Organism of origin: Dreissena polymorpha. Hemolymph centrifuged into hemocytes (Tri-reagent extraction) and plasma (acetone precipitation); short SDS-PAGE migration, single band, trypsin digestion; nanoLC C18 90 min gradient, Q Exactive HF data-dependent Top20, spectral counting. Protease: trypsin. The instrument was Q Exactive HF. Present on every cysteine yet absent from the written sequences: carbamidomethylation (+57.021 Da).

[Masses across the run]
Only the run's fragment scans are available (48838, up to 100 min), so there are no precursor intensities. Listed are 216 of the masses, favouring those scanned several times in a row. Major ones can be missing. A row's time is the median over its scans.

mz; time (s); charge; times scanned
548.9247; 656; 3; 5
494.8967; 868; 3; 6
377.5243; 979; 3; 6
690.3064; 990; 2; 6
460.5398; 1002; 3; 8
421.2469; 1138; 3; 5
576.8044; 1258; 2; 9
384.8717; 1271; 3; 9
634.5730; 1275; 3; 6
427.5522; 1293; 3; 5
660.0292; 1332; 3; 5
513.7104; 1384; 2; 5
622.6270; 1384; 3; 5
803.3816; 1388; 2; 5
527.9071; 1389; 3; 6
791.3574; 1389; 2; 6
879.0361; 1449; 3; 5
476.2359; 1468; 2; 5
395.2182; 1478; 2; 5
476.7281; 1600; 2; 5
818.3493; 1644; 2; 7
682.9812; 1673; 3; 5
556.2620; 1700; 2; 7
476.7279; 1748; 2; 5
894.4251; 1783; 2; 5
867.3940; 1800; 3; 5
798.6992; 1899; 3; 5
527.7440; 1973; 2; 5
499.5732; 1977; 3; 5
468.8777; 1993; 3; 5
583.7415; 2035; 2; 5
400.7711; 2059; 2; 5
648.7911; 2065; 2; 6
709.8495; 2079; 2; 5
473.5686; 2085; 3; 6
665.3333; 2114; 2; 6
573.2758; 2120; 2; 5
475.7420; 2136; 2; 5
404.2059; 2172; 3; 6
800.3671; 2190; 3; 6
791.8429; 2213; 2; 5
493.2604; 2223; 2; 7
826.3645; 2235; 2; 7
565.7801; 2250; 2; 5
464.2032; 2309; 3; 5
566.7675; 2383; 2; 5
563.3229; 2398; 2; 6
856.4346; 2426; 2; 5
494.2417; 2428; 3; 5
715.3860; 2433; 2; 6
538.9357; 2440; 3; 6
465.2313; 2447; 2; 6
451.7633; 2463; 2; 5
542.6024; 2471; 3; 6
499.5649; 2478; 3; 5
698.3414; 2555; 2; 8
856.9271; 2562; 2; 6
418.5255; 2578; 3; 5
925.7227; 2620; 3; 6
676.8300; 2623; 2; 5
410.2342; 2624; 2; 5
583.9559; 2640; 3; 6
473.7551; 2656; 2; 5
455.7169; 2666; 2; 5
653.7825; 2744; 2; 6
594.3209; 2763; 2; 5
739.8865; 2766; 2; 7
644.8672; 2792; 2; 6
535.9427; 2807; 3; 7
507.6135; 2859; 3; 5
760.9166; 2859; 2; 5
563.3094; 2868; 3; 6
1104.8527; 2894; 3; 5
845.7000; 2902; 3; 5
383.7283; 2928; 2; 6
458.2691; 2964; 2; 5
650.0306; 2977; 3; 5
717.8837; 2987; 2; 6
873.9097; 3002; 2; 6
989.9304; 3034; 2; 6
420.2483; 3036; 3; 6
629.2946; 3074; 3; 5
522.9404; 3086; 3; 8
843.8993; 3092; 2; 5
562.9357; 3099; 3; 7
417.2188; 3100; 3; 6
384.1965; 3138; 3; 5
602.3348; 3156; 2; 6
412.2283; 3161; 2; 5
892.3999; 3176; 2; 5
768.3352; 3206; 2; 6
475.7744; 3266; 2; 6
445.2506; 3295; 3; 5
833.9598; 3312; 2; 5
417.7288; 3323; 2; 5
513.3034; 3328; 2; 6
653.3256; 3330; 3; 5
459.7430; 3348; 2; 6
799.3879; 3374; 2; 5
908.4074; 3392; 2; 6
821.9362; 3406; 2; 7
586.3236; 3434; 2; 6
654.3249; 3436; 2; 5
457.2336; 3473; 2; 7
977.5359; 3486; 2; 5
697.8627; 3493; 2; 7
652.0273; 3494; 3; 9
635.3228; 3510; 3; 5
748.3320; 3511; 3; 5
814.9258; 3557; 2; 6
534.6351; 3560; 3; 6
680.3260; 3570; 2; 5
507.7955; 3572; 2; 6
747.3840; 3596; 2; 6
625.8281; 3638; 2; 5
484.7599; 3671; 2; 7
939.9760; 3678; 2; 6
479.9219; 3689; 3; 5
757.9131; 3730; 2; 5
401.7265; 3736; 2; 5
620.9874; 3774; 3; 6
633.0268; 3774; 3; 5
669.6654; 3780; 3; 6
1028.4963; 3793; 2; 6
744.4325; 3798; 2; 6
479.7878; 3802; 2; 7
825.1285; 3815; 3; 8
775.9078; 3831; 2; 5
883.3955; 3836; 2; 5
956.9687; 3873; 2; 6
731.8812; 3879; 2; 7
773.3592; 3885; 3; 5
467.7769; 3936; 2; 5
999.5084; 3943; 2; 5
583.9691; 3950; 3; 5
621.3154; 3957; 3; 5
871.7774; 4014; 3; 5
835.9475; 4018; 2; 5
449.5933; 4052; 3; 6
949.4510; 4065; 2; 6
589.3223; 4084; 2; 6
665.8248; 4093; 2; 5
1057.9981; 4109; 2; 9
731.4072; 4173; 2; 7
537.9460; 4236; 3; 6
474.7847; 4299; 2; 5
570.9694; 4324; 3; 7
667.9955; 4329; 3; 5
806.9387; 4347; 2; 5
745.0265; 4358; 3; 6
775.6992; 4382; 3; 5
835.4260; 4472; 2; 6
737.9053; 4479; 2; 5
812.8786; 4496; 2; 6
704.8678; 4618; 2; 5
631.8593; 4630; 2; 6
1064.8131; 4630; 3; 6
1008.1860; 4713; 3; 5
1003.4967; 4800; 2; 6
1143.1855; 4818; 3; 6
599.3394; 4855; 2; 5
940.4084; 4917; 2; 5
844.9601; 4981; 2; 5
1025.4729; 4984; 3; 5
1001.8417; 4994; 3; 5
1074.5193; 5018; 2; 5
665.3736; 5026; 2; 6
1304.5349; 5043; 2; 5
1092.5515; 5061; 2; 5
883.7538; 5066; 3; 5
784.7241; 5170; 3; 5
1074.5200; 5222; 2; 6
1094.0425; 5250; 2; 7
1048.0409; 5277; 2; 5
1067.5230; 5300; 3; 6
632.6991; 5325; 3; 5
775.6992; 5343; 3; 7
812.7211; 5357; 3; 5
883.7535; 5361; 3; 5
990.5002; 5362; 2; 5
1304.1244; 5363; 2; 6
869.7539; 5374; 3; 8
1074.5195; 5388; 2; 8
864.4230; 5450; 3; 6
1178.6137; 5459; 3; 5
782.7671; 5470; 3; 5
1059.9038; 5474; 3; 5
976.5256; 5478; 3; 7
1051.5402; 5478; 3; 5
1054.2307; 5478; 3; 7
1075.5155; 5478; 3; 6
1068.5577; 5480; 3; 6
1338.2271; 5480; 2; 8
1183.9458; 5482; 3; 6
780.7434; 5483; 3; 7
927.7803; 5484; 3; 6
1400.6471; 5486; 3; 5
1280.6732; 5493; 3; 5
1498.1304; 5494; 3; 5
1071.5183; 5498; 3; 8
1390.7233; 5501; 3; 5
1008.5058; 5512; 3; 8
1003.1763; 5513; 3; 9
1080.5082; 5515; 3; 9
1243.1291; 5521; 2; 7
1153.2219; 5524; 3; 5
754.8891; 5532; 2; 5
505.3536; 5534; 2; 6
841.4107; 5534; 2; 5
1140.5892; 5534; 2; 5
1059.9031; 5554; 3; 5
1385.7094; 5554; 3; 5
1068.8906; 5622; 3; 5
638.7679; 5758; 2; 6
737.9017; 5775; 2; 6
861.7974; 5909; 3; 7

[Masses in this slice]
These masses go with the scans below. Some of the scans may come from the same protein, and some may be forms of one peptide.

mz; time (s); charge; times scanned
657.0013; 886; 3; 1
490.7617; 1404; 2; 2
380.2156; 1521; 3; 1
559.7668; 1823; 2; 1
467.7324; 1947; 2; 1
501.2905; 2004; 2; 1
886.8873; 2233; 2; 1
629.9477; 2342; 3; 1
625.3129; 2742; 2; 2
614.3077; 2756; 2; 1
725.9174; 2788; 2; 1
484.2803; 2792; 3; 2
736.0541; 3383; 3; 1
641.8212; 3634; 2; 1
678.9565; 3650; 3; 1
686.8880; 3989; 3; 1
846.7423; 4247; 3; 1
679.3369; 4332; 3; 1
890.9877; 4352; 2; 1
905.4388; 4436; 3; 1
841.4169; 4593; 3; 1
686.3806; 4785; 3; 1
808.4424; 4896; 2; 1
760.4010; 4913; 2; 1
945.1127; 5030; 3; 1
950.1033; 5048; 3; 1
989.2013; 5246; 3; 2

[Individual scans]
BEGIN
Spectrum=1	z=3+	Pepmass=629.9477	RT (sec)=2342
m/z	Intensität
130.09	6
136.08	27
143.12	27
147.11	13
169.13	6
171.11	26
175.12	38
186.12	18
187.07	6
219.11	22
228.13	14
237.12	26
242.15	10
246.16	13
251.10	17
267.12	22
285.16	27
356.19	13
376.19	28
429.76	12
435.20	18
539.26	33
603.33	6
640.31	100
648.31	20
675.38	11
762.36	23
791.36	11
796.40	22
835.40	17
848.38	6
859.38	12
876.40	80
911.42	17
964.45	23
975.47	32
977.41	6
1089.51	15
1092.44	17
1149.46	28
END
Possible peptides:
- DYRPVCGEDGVTYSNR (99%)
Interpreted peaks:
640.31  y5
175.12  y1
539.26  y4
376.19  y3
1149.46  b10
136.08  Imm-Y
796.40  y7
435.20  b3
911.42  y8
1092.44  b9
251.10  a2
977.41  b8
187.07  internal GE
Likely co-fragmented peptide: GLNVNNCEIAR, charge 2, m/z 630.31; its peaks: b2 171.11, y2 246.16, b3 285.16, y5 648.31, y6 762.36, y7 876.40, y8 975.47, y9 1089.51

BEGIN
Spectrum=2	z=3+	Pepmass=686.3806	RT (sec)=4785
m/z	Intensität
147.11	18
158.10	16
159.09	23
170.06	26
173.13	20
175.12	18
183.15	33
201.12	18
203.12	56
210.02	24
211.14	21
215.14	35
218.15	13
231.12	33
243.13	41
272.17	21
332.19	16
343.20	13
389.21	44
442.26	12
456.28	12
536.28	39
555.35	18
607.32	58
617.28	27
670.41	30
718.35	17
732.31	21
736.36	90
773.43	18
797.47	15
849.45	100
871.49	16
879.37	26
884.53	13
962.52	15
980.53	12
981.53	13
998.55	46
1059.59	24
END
Possible peptides:
- VKDVILESNPLLEAFGNAK (99%)
Interpreted peaks:
849.45  y8
736.36  y7
607.32  y6
998.55  b9
389.21  y4
243.13  internal LE
536.28  y5
215.14  internal LE-CO
1059.59  y10
211.14  b2-NH3
147.11  y1
201.12  y2-NH3
555.35  b5
718.35  y7-H2O
332.19  y3
962.52  y9
797.47  b7
218.15  y2
981.53  b9-NH3
343.20  b3
980.53  b9-H2O
456.28  internal KDVI
442.26  b4

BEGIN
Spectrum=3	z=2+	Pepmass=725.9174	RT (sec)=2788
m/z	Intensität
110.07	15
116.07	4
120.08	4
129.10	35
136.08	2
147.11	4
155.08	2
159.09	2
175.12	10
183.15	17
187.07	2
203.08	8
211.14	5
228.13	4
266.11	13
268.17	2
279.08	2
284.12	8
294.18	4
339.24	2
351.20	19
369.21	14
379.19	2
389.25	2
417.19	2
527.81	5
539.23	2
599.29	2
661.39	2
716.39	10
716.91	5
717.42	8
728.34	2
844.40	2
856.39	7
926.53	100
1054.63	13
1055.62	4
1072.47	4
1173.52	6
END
Possible peptides:
- EGPIKPLPTEITR (99%)
Interpreted peaks:
926.53  y8
183.15  internal PI-CO
1054.63  y9
266.11  b3-H2O
175.12  y1
716.39  y6
284.12  b3
211.14  internal PI
716.91  prec-H2O++
527.81  y9++
339.24  internal PIK
268.17  internal GPI
187.07  b2
155.08  internal GP
661.39  y12++
389.25  y3
379.19  b4-H2O

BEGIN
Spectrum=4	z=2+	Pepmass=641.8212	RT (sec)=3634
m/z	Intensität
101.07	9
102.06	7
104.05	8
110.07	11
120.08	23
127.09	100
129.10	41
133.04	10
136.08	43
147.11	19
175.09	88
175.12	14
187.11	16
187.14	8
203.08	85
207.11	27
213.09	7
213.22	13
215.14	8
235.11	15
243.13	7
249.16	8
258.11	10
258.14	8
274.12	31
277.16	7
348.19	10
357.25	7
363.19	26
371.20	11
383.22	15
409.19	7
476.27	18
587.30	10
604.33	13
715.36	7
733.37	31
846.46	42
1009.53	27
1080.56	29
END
Possible peptides:
- AMAYLEQLSEK (99%)
Interpreted peaks:
175.09  a2
203.08  b2
136.08  Imm-Y
846.46  y7
129.10  y1-H2O
274.12  b3
733.37  y6
1080.56  y9
207.11  internal AY-CO
1009.53  y8
363.19  y3
147.11  y1
476.27  y4
235.11  internal AY
604.33  y5
371.20  internal LEQ
348.19  internal AYL
587.30  y5-NH3
258.11  internal EQ
101.07  Imm-Q
104.05  Imm-M
249.16  internal YL-CO
258.14  y2-H2O
215.14  internal LE-CO
277.16  internal YL
102.06  Imm-E
243.13  internal LE
715.36  y6-H2O

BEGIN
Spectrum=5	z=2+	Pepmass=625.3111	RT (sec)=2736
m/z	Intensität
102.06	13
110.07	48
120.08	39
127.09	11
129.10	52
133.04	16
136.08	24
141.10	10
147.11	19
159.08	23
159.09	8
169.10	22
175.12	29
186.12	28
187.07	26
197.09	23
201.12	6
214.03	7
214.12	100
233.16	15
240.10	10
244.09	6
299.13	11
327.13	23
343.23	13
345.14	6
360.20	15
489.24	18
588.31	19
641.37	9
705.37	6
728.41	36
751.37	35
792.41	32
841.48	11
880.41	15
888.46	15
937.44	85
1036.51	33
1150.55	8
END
Possible peptides:
- VNVGEYVEQGR (99%)
Interpreted peaks:
214.12  b2
937.44  y8
751.37  y6
1036.51  y9
175.12  y1
186.12  a2
136.08  Imm-Y
197.09  b2-NH3
588.31  y5
489.24  y4
880.41  y7
360.20  y3
102.06  Imm-E
1150.55  y10
Likely co-fragmented peptide: DAGTISGM(ox)NVLR, charge 2, m/z 625.31; its peaks: b2 187.07, b3 244.09, b4 345.14, y6 705.37, y7 792.41

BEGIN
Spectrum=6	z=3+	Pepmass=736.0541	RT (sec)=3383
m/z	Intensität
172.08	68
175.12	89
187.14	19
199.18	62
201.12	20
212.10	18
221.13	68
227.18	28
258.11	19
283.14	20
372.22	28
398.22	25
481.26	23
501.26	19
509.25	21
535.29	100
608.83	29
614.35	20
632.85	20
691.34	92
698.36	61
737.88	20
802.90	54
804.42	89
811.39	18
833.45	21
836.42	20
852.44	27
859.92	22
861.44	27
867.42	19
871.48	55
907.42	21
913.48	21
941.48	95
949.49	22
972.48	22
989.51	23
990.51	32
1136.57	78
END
Possible peptides:
- LREYELHKFQEMVQQVK picked at isotope +1 (99%)
Interpreted peaks:
535.29  b8++
941.48  b7
691.34  b5
804.42  b6
1136.57  y9
802.90  b12++
990.51  y8 M+1
608.83  b9++
989.51  y8
972.48  y8-NH3
632.85  y10++
258.11  internal QE

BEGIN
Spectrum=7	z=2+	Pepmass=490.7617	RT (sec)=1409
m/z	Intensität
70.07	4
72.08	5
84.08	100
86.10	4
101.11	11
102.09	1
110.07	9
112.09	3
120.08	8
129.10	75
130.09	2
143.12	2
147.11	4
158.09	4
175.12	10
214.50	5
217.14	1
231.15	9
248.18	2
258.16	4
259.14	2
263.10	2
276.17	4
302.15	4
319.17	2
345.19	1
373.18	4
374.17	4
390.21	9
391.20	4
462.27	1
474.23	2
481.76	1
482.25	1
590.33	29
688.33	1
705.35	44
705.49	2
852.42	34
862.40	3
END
Possible peptides:
- KFDVTASGR (75%)
Interpreted peaks:
84.08  Imm-K-NH3
705.35  y7
852.42  y8
590.33  y6
101.11  a1
175.12  y1
390.21  y4
120.08  Imm-F
72.08  Imm-V
276.17  b2
258.16  b2-H2O
302.15  y3-NH3
391.20  b3
374.17  b3-NH3
158.09  y1-NH3
373.18  b3-H2O
112.09  Imm-R-NH3
248.18  a2
263.10  internal FD
319.17  y3
259.14  b2-NH3
474.23  y5-NH3
482.25  prec-NH3++

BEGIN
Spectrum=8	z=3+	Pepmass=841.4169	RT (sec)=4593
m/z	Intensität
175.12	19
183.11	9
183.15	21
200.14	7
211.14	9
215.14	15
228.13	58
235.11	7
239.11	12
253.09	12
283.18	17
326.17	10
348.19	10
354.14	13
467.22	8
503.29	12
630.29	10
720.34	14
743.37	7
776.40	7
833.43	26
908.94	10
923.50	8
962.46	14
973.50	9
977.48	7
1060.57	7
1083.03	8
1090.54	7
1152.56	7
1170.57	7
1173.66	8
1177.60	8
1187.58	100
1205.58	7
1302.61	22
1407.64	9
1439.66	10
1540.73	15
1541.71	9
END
Possible peptides:
- LGGMSFLYITHDPQEGCITLNR (90%)
Interpreted peaks:
1187.58  y10
228.13  b3
833.43  y7
1302.61  y11
175.12  y1
215.14  internal IT
1540.73  y13
720.34  y12++
962.46  y8
354.14  internal THD
503.29  y4
253.09  internal HD
239.11  internal TH
348.19  internal SFL
1439.66  y12
908.94  y15++
1170.57  y10-NH3
235.11  internal SF
1090.54  y9
200.14  a3

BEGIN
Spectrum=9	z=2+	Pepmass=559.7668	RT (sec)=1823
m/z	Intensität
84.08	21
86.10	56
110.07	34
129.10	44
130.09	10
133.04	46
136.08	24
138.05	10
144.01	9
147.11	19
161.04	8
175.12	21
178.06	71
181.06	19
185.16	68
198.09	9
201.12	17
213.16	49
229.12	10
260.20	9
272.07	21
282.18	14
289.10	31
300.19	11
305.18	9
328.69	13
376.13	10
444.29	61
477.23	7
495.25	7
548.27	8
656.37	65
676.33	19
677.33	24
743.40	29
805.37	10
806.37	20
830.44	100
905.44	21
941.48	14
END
Possible peptides:
- CQSSPDGVLR (99%)
Interpreted peaks:
830.44  y8
656.37  y6
444.29  y4
86.10  Imm-L/I
133.04  a1
289.10  b2
743.40  y7
175.12  y1
272.07  b2-NH3
328.69  y6++
376.13  b3
Likely co-fragmented peptide: VLVEGAAGDASK, charge 2, m/z 558.80; its peaks: y1 147.11, b2 213.16, y3 305.18, y5 477.23, y6 548.27, y8 676.33, y9 805.37

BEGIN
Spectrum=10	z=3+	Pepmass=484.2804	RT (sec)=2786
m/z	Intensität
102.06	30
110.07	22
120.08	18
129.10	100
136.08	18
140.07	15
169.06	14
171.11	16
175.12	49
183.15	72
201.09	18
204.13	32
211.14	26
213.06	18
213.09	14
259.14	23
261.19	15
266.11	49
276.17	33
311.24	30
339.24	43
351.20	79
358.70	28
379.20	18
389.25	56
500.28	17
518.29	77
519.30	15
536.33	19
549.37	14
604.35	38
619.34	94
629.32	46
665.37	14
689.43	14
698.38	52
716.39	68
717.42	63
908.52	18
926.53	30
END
The same neutral mass as scan 3, in a different charge state and at about the same time. Recurring here: scan 3's y1, y3, y6 and y8.
Possible peptides:
- EGPIKPLPTEITR (99%)
Interpreted peaks:
619.34  y5
518.29  y4
183.15  internal PI-CO
716.39  y6
389.25  y3
698.38  y6-H2O
175.12  y1
266.11  b3-H2O
339.24  internal PIK
604.35  b6-H2O
276.17  y2
926.53  y8
102.06  a1
358.70  y6++
211.14  internal PI
259.14  y2-NH3
908.52  y8-H2O
379.20  b4-H2O
500.28  y4-H2O
519.30  y9-NH3++
169.06  b2-H2O
549.37  internal PIKPL

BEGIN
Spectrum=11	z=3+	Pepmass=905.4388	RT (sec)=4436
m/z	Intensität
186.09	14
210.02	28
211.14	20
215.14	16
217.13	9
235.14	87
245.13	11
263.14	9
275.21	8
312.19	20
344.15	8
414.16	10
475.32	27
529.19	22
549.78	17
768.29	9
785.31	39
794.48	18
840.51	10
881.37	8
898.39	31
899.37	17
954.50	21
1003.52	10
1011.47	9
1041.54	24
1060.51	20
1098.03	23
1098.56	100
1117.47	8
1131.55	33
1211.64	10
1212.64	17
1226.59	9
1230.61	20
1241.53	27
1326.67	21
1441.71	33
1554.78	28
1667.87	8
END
Possible peptides:
- YVPSNDDQQLLDN(deam)IGSCGYVSLKK (98%)
Interpreted peaks:
1098.56  y10
235.14  a2
1441.71  y13
1554.78  y14
475.32  y4
1041.54  y9
529.19  internal PSNDD
954.50  y8
1326.67  y12
794.48  y7
549.78  y10++
245.13  b2-H2O
1211.64  y11
263.14  b2
1226.59  y22++
1667.87  y15
344.15  internal LDN(deam)
275.21  y2

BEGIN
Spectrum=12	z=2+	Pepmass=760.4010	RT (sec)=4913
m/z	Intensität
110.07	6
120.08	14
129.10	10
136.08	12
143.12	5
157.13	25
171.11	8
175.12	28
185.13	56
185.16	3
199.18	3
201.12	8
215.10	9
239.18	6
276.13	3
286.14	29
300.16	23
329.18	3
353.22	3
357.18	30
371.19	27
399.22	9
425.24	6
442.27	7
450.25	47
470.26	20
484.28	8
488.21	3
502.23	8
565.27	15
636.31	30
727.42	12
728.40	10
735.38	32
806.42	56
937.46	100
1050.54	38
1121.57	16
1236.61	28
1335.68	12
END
Possible peptides:
- IAVDAIMAVADFQR (99%)
Interpreted peaks:
937.46  y8
185.13  b2
806.42  y7
450.25  y3
1050.54  y9
735.38  y6
357.18  internal AVDA
636.31  y5
286.14  internal AVD
175.12  y1
1236.61  y11
157.13  a2
300.16  internal DAI
470.26  b5
1121.57  y10
565.27  y4
120.08  Imm-F
1335.68  y12
399.22  b4
215.10  internal VD
171.11  internal AV
442.27  a5
143.12  internal AV-CO
276.13  internal FQ

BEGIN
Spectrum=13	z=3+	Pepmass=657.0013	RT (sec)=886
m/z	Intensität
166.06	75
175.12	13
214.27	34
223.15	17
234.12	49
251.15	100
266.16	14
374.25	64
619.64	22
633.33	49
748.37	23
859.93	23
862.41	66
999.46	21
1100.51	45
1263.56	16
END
Possible peptides:
- IHKDVLYTHNDSGDKAR (99%)
Interpreted peaks:
251.15  b2
862.41  y8
374.25  y3
633.33  y6
1100.51  y10
859.93  y15++
999.46  y9
223.15  a2
1263.56  y11
266.16  internal HK
175.12  y1

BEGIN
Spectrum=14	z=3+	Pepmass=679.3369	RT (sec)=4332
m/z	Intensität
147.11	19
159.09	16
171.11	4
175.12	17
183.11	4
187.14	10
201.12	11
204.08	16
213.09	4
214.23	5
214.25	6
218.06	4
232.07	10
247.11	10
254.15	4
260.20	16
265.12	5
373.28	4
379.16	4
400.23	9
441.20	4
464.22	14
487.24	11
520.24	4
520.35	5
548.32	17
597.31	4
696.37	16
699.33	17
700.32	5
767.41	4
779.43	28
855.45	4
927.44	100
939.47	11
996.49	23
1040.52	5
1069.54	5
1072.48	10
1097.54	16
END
Possible peptides:
- CAVRPDLDLGCGSDFIIK (99%)
Interpreted peaks:
927.44  b8
779.43  y7
996.49  y9
147.11  y1
699.33  b6
204.08  a2
260.20  y2
1097.54  b10
464.22  b8++
487.24  b4
939.47  y8
232.07  b2
187.14  y3++
1040.52  b9
520.35  y4
1069.54  a10
218.06  internal GC
213.09  internal PD
171.11  internal AV
441.20  internal PDLD
373.28  y3

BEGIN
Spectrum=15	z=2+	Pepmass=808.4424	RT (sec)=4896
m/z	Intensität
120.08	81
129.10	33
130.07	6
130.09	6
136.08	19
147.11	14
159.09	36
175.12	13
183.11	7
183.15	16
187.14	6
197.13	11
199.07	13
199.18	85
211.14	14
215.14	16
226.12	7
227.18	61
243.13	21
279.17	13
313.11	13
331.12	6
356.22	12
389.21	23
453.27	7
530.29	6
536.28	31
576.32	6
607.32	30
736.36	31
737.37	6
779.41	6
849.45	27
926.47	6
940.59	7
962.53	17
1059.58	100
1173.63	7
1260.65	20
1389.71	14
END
Against scan 2, this peptide measures about 441.25 Da lighter. The peaks in common include that scan's y1, y4, y5, y6, y7, y8, y9 and y10. Shifted by that mass: that scan's b7 to 356.22 (b3 here).
Possible peptides:
- ILESNPLLEAFGNAK (99%)
Interpreted peaks:
1059.58  y10
199.18  a2
120.08  Imm-F
227.18  b2
129.10  y1-H2O
536.28  y5
736.36  y7
607.32  y6
849.45  y8
389.21  y4
243.13  internal LE
1260.65  y12
962.53  y9
215.14  internal LE-CO
183.15  internal PL-CO
1389.71  y13
147.11  y1
211.14  internal PL
313.11  internal ESN-H2O
356.22  b3
453.27  internal PLLE
1173.63  y11
331.12  internal ESN
530.29  y10++
130.09  y1-NH3

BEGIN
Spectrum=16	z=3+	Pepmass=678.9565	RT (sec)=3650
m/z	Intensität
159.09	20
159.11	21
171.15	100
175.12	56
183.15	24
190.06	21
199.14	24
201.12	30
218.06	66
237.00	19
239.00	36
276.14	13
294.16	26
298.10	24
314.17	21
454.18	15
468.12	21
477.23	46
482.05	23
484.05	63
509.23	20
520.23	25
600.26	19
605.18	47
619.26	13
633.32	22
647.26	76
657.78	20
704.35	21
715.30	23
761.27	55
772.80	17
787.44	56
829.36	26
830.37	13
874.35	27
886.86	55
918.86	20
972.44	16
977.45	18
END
Possible peptides: unassigned

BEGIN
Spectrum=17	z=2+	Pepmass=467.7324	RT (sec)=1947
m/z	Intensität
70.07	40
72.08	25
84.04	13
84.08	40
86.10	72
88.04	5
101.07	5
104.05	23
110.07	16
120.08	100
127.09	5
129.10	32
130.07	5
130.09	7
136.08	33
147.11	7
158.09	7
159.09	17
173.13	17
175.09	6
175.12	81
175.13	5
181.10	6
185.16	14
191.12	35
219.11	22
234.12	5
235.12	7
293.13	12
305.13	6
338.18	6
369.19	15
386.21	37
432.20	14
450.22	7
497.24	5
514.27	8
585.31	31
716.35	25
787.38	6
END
Possible peptides:
- FAMAQPNR (99%)
Interpreted peaks:
120.08  Imm-F
175.12  y1
70.07  Imm-P
386.21  y3
191.12  a2
585.31  y5
716.35  y6
104.05  Imm-M
219.11  b2
369.19  y3-NH3
84.04  Imm-Q-NH3
514.27  y4
158.09  y1-NH3
787.38  y7
101.07  Imm-Q
497.24  y4-NH3

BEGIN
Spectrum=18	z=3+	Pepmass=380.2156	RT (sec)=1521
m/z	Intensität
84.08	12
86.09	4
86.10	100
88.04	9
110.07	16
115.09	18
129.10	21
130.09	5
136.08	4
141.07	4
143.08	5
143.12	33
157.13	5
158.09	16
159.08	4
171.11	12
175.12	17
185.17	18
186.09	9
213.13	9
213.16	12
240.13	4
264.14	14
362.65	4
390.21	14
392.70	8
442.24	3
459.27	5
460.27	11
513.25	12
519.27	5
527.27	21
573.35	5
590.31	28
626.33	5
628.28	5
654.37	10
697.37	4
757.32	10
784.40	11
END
Possible peptides:
- AALVSAVHSGAR (99%)
Interpreted peaks:
86.10  Imm-L/I
143.12  internal AV-CO
527.27  y5
185.17  internal LV-CO
115.09  a2
175.12  y1
110.07  Imm-H
158.09  y1-NH3
390.21  y4
264.14  y5++
171.11  internal AV
213.16  internal LV
784.40  y8
392.70  y8++
143.08  b2
626.33  y6
159.08  internal SA
697.37  y7
141.07  internal SA-H2O
442.24  y9++

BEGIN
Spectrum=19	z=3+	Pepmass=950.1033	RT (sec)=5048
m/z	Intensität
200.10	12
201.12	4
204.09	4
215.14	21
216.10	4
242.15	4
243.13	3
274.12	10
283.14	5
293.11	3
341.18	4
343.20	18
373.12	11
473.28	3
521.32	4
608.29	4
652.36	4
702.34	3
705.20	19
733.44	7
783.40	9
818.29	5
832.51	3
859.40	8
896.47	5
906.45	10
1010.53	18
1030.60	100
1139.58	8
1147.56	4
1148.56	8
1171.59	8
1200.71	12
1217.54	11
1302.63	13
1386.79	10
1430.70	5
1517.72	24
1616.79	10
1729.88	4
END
Possible peptides:
- TQHASCDCGVIVSQYENLMMAFKR picked at isotope +3 (90%)
Interpreted peaks:
1517.72  y12
1010.53  y8
1302.63  y10
906.45  y15-NH3++
1616.79  y13
783.40  y6
1139.58  y9
1430.70  y11
521.32  y4
652.36  y5
1729.88  y14

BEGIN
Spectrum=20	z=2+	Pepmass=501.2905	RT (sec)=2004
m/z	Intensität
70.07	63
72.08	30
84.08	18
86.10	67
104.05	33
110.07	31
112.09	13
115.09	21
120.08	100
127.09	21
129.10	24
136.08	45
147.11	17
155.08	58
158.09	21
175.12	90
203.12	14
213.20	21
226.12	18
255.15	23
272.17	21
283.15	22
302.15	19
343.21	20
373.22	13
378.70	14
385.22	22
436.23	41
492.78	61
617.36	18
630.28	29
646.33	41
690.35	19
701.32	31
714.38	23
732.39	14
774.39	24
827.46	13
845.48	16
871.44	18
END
Possible peptides:
- RLDETVLR (99%)
Interpreted peaks:
175.12  y1
86.10  Imm-L/I
492.78  prec-NH3++
72.08  Imm-V
714.38  b6
385.22  b3
158.09  y1-NH3
617.36  y5
845.48  y7
732.39  y6
112.09  Imm-R-NH3
827.46  b7

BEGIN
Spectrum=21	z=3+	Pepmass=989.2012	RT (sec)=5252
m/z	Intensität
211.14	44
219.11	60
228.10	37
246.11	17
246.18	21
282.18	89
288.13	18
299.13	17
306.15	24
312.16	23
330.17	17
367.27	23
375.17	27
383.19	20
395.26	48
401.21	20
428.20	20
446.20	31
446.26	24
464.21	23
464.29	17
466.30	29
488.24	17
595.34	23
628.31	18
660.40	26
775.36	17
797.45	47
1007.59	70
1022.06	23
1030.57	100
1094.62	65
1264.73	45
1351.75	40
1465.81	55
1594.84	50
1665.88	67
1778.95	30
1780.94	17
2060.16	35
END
Possible peptides:
- AFSSALESIPLALAENSGLSPIHTLAEVK (99%)
Interpreted peaks:
1030.57  y20++
282.18  internal PLA
1007.59  y9
1665.88  y16
1094.62  y10
219.11  b2
1465.81  y14
1594.84  y15
395.26  internal IPLA
797.45  y7
1264.73  y12
211.14  internal IP
1351.75  y13
228.10  internal SSA-H2O
2060.16  y20
446.20  b5-H2O
1778.95  y17
466.30  internal PLALA
375.17  b4-H2O
660.40  y6
306.15  b3
446.26  y4
595.34  internal PLALAE
464.21  b5
1022.06  y20-NH3++
246.18  y2
401.21  internal SALE
288.13  b3-H2O
775.36  b8-H2O
246.11  internal SSA

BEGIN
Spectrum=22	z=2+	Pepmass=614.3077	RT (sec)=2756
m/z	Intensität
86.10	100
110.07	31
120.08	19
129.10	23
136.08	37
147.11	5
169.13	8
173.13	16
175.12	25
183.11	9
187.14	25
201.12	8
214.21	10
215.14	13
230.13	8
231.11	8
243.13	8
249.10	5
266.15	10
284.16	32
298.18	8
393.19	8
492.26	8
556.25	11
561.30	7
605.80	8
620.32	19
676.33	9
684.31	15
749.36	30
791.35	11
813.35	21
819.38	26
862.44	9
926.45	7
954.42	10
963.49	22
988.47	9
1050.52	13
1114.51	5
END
Possible peptides:
- ISTLEQYAM(ox)R (99%)
Interpreted peaks:
86.10  Imm-L/I
136.08  Imm-Y
284.16  b3-H2O
749.36  y6-CH4SO
175.12  y1
187.14  internal TL-CO
963.49  y8-CH4SO
813.35  y6
620.32  y5-CH4SO
173.13  a2
684.31  y5
215.14  internal TL
1050.52  y9-CH4SO
556.25  y4
183.11  b2-H2O
862.44  y7-CH4SO
243.13  internal LE
492.26  y4-CH4SO
201.12  b2
605.80  prec-NH3++
393.19  y3
926.45  y7
1114.51  y9

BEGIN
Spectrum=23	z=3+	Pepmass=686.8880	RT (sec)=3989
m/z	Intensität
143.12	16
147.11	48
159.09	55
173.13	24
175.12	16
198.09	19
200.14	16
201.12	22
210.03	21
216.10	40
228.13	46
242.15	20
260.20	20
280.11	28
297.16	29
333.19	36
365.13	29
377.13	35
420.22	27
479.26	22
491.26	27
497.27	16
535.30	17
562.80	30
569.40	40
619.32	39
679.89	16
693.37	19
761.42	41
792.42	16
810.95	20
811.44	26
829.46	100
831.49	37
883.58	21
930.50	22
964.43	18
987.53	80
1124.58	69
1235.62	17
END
Possible peptides: no confident match

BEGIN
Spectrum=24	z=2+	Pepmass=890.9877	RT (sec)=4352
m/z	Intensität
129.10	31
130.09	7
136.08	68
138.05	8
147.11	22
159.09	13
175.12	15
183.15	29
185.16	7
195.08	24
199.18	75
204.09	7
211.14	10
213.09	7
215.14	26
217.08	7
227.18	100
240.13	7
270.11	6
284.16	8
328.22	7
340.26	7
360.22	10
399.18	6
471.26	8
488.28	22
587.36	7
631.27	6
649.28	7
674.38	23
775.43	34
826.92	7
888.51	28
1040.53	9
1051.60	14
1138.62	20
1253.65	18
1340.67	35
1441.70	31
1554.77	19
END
Possible peptides:
- ILLTSDSYLTSVQNVK (99%)
Interpreted peaks:
227.18  b2
199.18  a2
136.08  Imm-Y
1340.67  y12
775.43  y7
129.10  y1-H2O
1441.70  y13
888.51  y8
215.14  internal LT
674.38  y6
488.28  y4
147.11  y1
1138.62  y10
1554.77  y14
1253.65  y11
1051.60  y9
360.22  y3
471.26  y4-NH3
130.09  y1-NH3
587.36  y5
340.26  b3
328.22  internal LLT

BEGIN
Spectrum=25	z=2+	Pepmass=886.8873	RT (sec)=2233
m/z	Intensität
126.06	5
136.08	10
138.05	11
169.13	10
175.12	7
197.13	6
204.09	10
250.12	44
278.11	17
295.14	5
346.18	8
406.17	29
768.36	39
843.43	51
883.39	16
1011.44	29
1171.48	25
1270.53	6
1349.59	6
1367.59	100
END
Possible peptides:
- NYQPVCGADGTTYGNR (99%)
Interpreted peaks:
1367.59  y13
250.12  a2
768.36  y7
406.17  b3
1011.44  y10
1171.48  y11
278.11  b2
883.39  y8
169.13  internal PV-CO
136.08  Imm-Y
346.18  y3
175.12  y1
197.13  internal PV
1349.59  y13-H2O
1270.53  y12

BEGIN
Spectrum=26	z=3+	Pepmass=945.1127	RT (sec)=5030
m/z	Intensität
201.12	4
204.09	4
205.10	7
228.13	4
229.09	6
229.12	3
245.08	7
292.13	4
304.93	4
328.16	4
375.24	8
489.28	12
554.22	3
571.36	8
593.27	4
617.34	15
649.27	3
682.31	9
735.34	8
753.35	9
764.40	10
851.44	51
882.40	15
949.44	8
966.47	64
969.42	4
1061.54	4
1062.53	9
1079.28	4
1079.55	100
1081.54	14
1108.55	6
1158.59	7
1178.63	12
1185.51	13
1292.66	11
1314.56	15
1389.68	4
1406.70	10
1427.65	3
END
Possible peptides:
- FGSFDKAESTDELNNVLDSFQNSLR (99%)
Interpreted peaks:
1079.55  y9
966.47  y8
851.44  y7
882.40  b8
1314.56  b12
617.34  y5
1185.51  b11
489.28  y4
1178.63  y10
1292.66  y11
1406.70  y12
764.40  y6
682.31  b6
1062.53  y9-NH3
753.35  b7
735.34  b7-H2O
375.24  y3
949.44  y8-NH3
205.10  b2
245.08  internal DE
229.09  internal NN
1061.54  y9-H2O
228.13  internal LN
328.16  internal NNV
593.27  b11++
1389.68  y12-NH3
292.13  b3
201.12  internal SL
969.42  b9
649.27  b12-NH3++
229.12  internal LD
1427.65  b13
554.22  b5

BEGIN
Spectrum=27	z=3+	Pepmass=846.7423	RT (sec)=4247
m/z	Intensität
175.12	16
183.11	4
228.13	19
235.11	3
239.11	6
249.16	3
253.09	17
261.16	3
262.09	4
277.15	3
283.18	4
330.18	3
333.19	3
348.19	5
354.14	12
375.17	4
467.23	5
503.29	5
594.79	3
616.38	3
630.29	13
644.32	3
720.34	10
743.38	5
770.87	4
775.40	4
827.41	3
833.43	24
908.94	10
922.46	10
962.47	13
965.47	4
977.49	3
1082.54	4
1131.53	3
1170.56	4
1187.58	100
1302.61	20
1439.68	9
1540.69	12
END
Compared with scan 8, this peptide measures about 15.98 Da heavier. The peaks in common include scan 8's y4, y7, y8, y10, y11, y12, y12++ and y15++.
Possible peptides:
- LGGM(ox)SFLYITHDPQEGCITLNR (99%)
Interpreted peaks:
1187.58  y10
833.43  y7
1302.61  y11
228.13  b3
253.09  internal HD
175.12  y1
962.47  y8
354.14  internal THD
720.34  y12++
908.94  y15++
1439.68  y12
239.11  internal TH
503.29  y4
348.19  internal SFL
467.23  internal ITHD
965.47  y16++
1082.54  y18++
1170.56  y10-NH3
375.17  b4
770.87  y13++
262.09  internal GGM(ox)
827.41  y14++
277.15  internal LY
616.38  y5
249.16  internal LY-CO
235.11  internal SF
330.18  internal SFL-H2O
261.16  internal FL

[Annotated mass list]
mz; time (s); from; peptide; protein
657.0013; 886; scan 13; IHKDVLYTHNDSGDKAR; Uncharacterized protein (A0A9D4LBL9)
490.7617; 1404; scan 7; KFDVTASGR (uncertain); -
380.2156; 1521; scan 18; AALVSAVHSGAR; Uncharacterized protein (A0A9D4DGX4)
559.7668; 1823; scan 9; CQSSPDGVLR; ABC transmembrane type-1 domain-containing protein (A0A9D4NKT4)
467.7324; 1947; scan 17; FAMAQPNR; Uncharacterized protein (A0A9D4IUJ2)
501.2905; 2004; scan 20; RLDETVLR; ABC transmembrane type-1 domain-containing protein (A0A9D4NKT4)
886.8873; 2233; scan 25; NYQPVCGADGTTYGNR; Kazal-like domain-containing protein (A0A9D4CPC1)
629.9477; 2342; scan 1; DYRPVCGEDGVTYSNR; Kazal-like domain-containing protein (A0A9D4CPC1)
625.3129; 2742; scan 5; VNVGEYVEQGR; Uncharacterized protein (A0A9D4DGX4)
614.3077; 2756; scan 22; ISTLEQYAM(ox)R; T-complex protein 1 subunit epsilon (A0A9D3YRZ6)
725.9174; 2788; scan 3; EGPIKPLPTEITR; Profilin (A0A9D4H676)
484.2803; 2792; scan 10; EGPIKPLPTEITR; Profilin (A0A9D4H676)
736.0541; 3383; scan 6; LREYELHKFQEMVQQVK picked at isotope +1; T-complex protein 1 subunit epsilon (A0A9D3YRZ6)
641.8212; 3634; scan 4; AMAYLEQLSEK; ABC transmembrane type-1 domain-containing protein (A0A9D4NKT4)
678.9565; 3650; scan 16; unlabelled; -
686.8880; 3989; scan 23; unlabelled; -
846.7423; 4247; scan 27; LGGM(ox)SFLYITHDPQEGCITLNR; Profilin (A0A9D4H676)
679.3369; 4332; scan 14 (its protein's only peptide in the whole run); CAVRPDLDLGCGSDFIIK; NTR domain-containing protein (A0A9D4RZZ2) (rests on one peptide)
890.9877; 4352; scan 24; ILLTSDSYLTSVQNVK; Uncharacterized protein (A0A9D4DGX4)
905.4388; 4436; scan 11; YVPSNDDQQLLDN(deam)IGSCGYVSLKK; ABC transmembrane type-1 domain-containing protein (A0A9D4NKT4)
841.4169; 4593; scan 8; LGGMSFLYITHDPQEGCITLNR; Profilin (A0A9D4H676)
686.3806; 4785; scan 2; VKDVILESNPLLEAFGNAK; Uncharacterized protein (A0A9D4KJ51)
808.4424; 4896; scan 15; ILESNPLLEAFGNAK; Uncharacterized protein (A0A9D4KJ51)
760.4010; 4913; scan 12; IAVDAIMAVADFQR; T-complex protein 1 subunit epsilon (A0A9D3YRZ6)
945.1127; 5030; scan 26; FGSFDKAESTDELNNVLDSFQNSLR; Uncharacterized protein (A0A9D4IUJ2)
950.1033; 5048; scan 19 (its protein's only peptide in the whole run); TQHASCDCGVIVSQYENLMMAFKR picked at isotope +3; Fibrinogen C-terminal domain-containing protein (A0A9D4DT07) (rests on one peptide)
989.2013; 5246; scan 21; AFSSALESIPLALAENSGLSPIHTLAEVK; T-complex protein 1 subunit epsilon (A0A9D3YRZ6)

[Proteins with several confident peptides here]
- Scans 1 and 25: 2 peptides of Kazal-like domain-containing protein (DPMN_054677, A0A9D4CPC1). These scans cover residues 69-84 and 189-204 of its 223 residues.
- Scans 2 and 15: 2 peptides of Uncharacterized protein (DPMN_114026, A0A9D4KJ51). These scans cover residues 119-137 of its 1085 residues.
- Scans 3, 8, 10 and 27: 2 peptides of Profilin (DPMN_127941, A0A9D4H676). These scans cover residues 33-45 and 62-83 of its 134 residues.
- Scans 4, 9, 11 and 20: 4 peptides of ABC transmembrane type-1 domain-containing protein (DPMN_022706, A0A9D4NKT4). These scans cover residues 216-223, 382-405, 577-586 and 807-817 of its 1374 residues.
- Scans 5, 18 and 24: 3 peptides of Uncharacterized protein (DPMN_183178, A0A9D4DGX4). These scans cover residues 64-79, 358-368 and 402-413 of its 506 residues.
- Scans 6, 12, 21 and 22: 4 peptides of T-complex protein 1 subunit epsilon (DPMN_078867, A0A9D3YRZ6). These scans cover residues 188-201, 277-293 and 440-478 of its 541 residues.
- Scans 17 and 26: 2 peptides of Uncharacterized protein (DPMN_166869, A0A9D4IUJ2). These scans cover residues 40-47 and 94-118 of its 283 residues.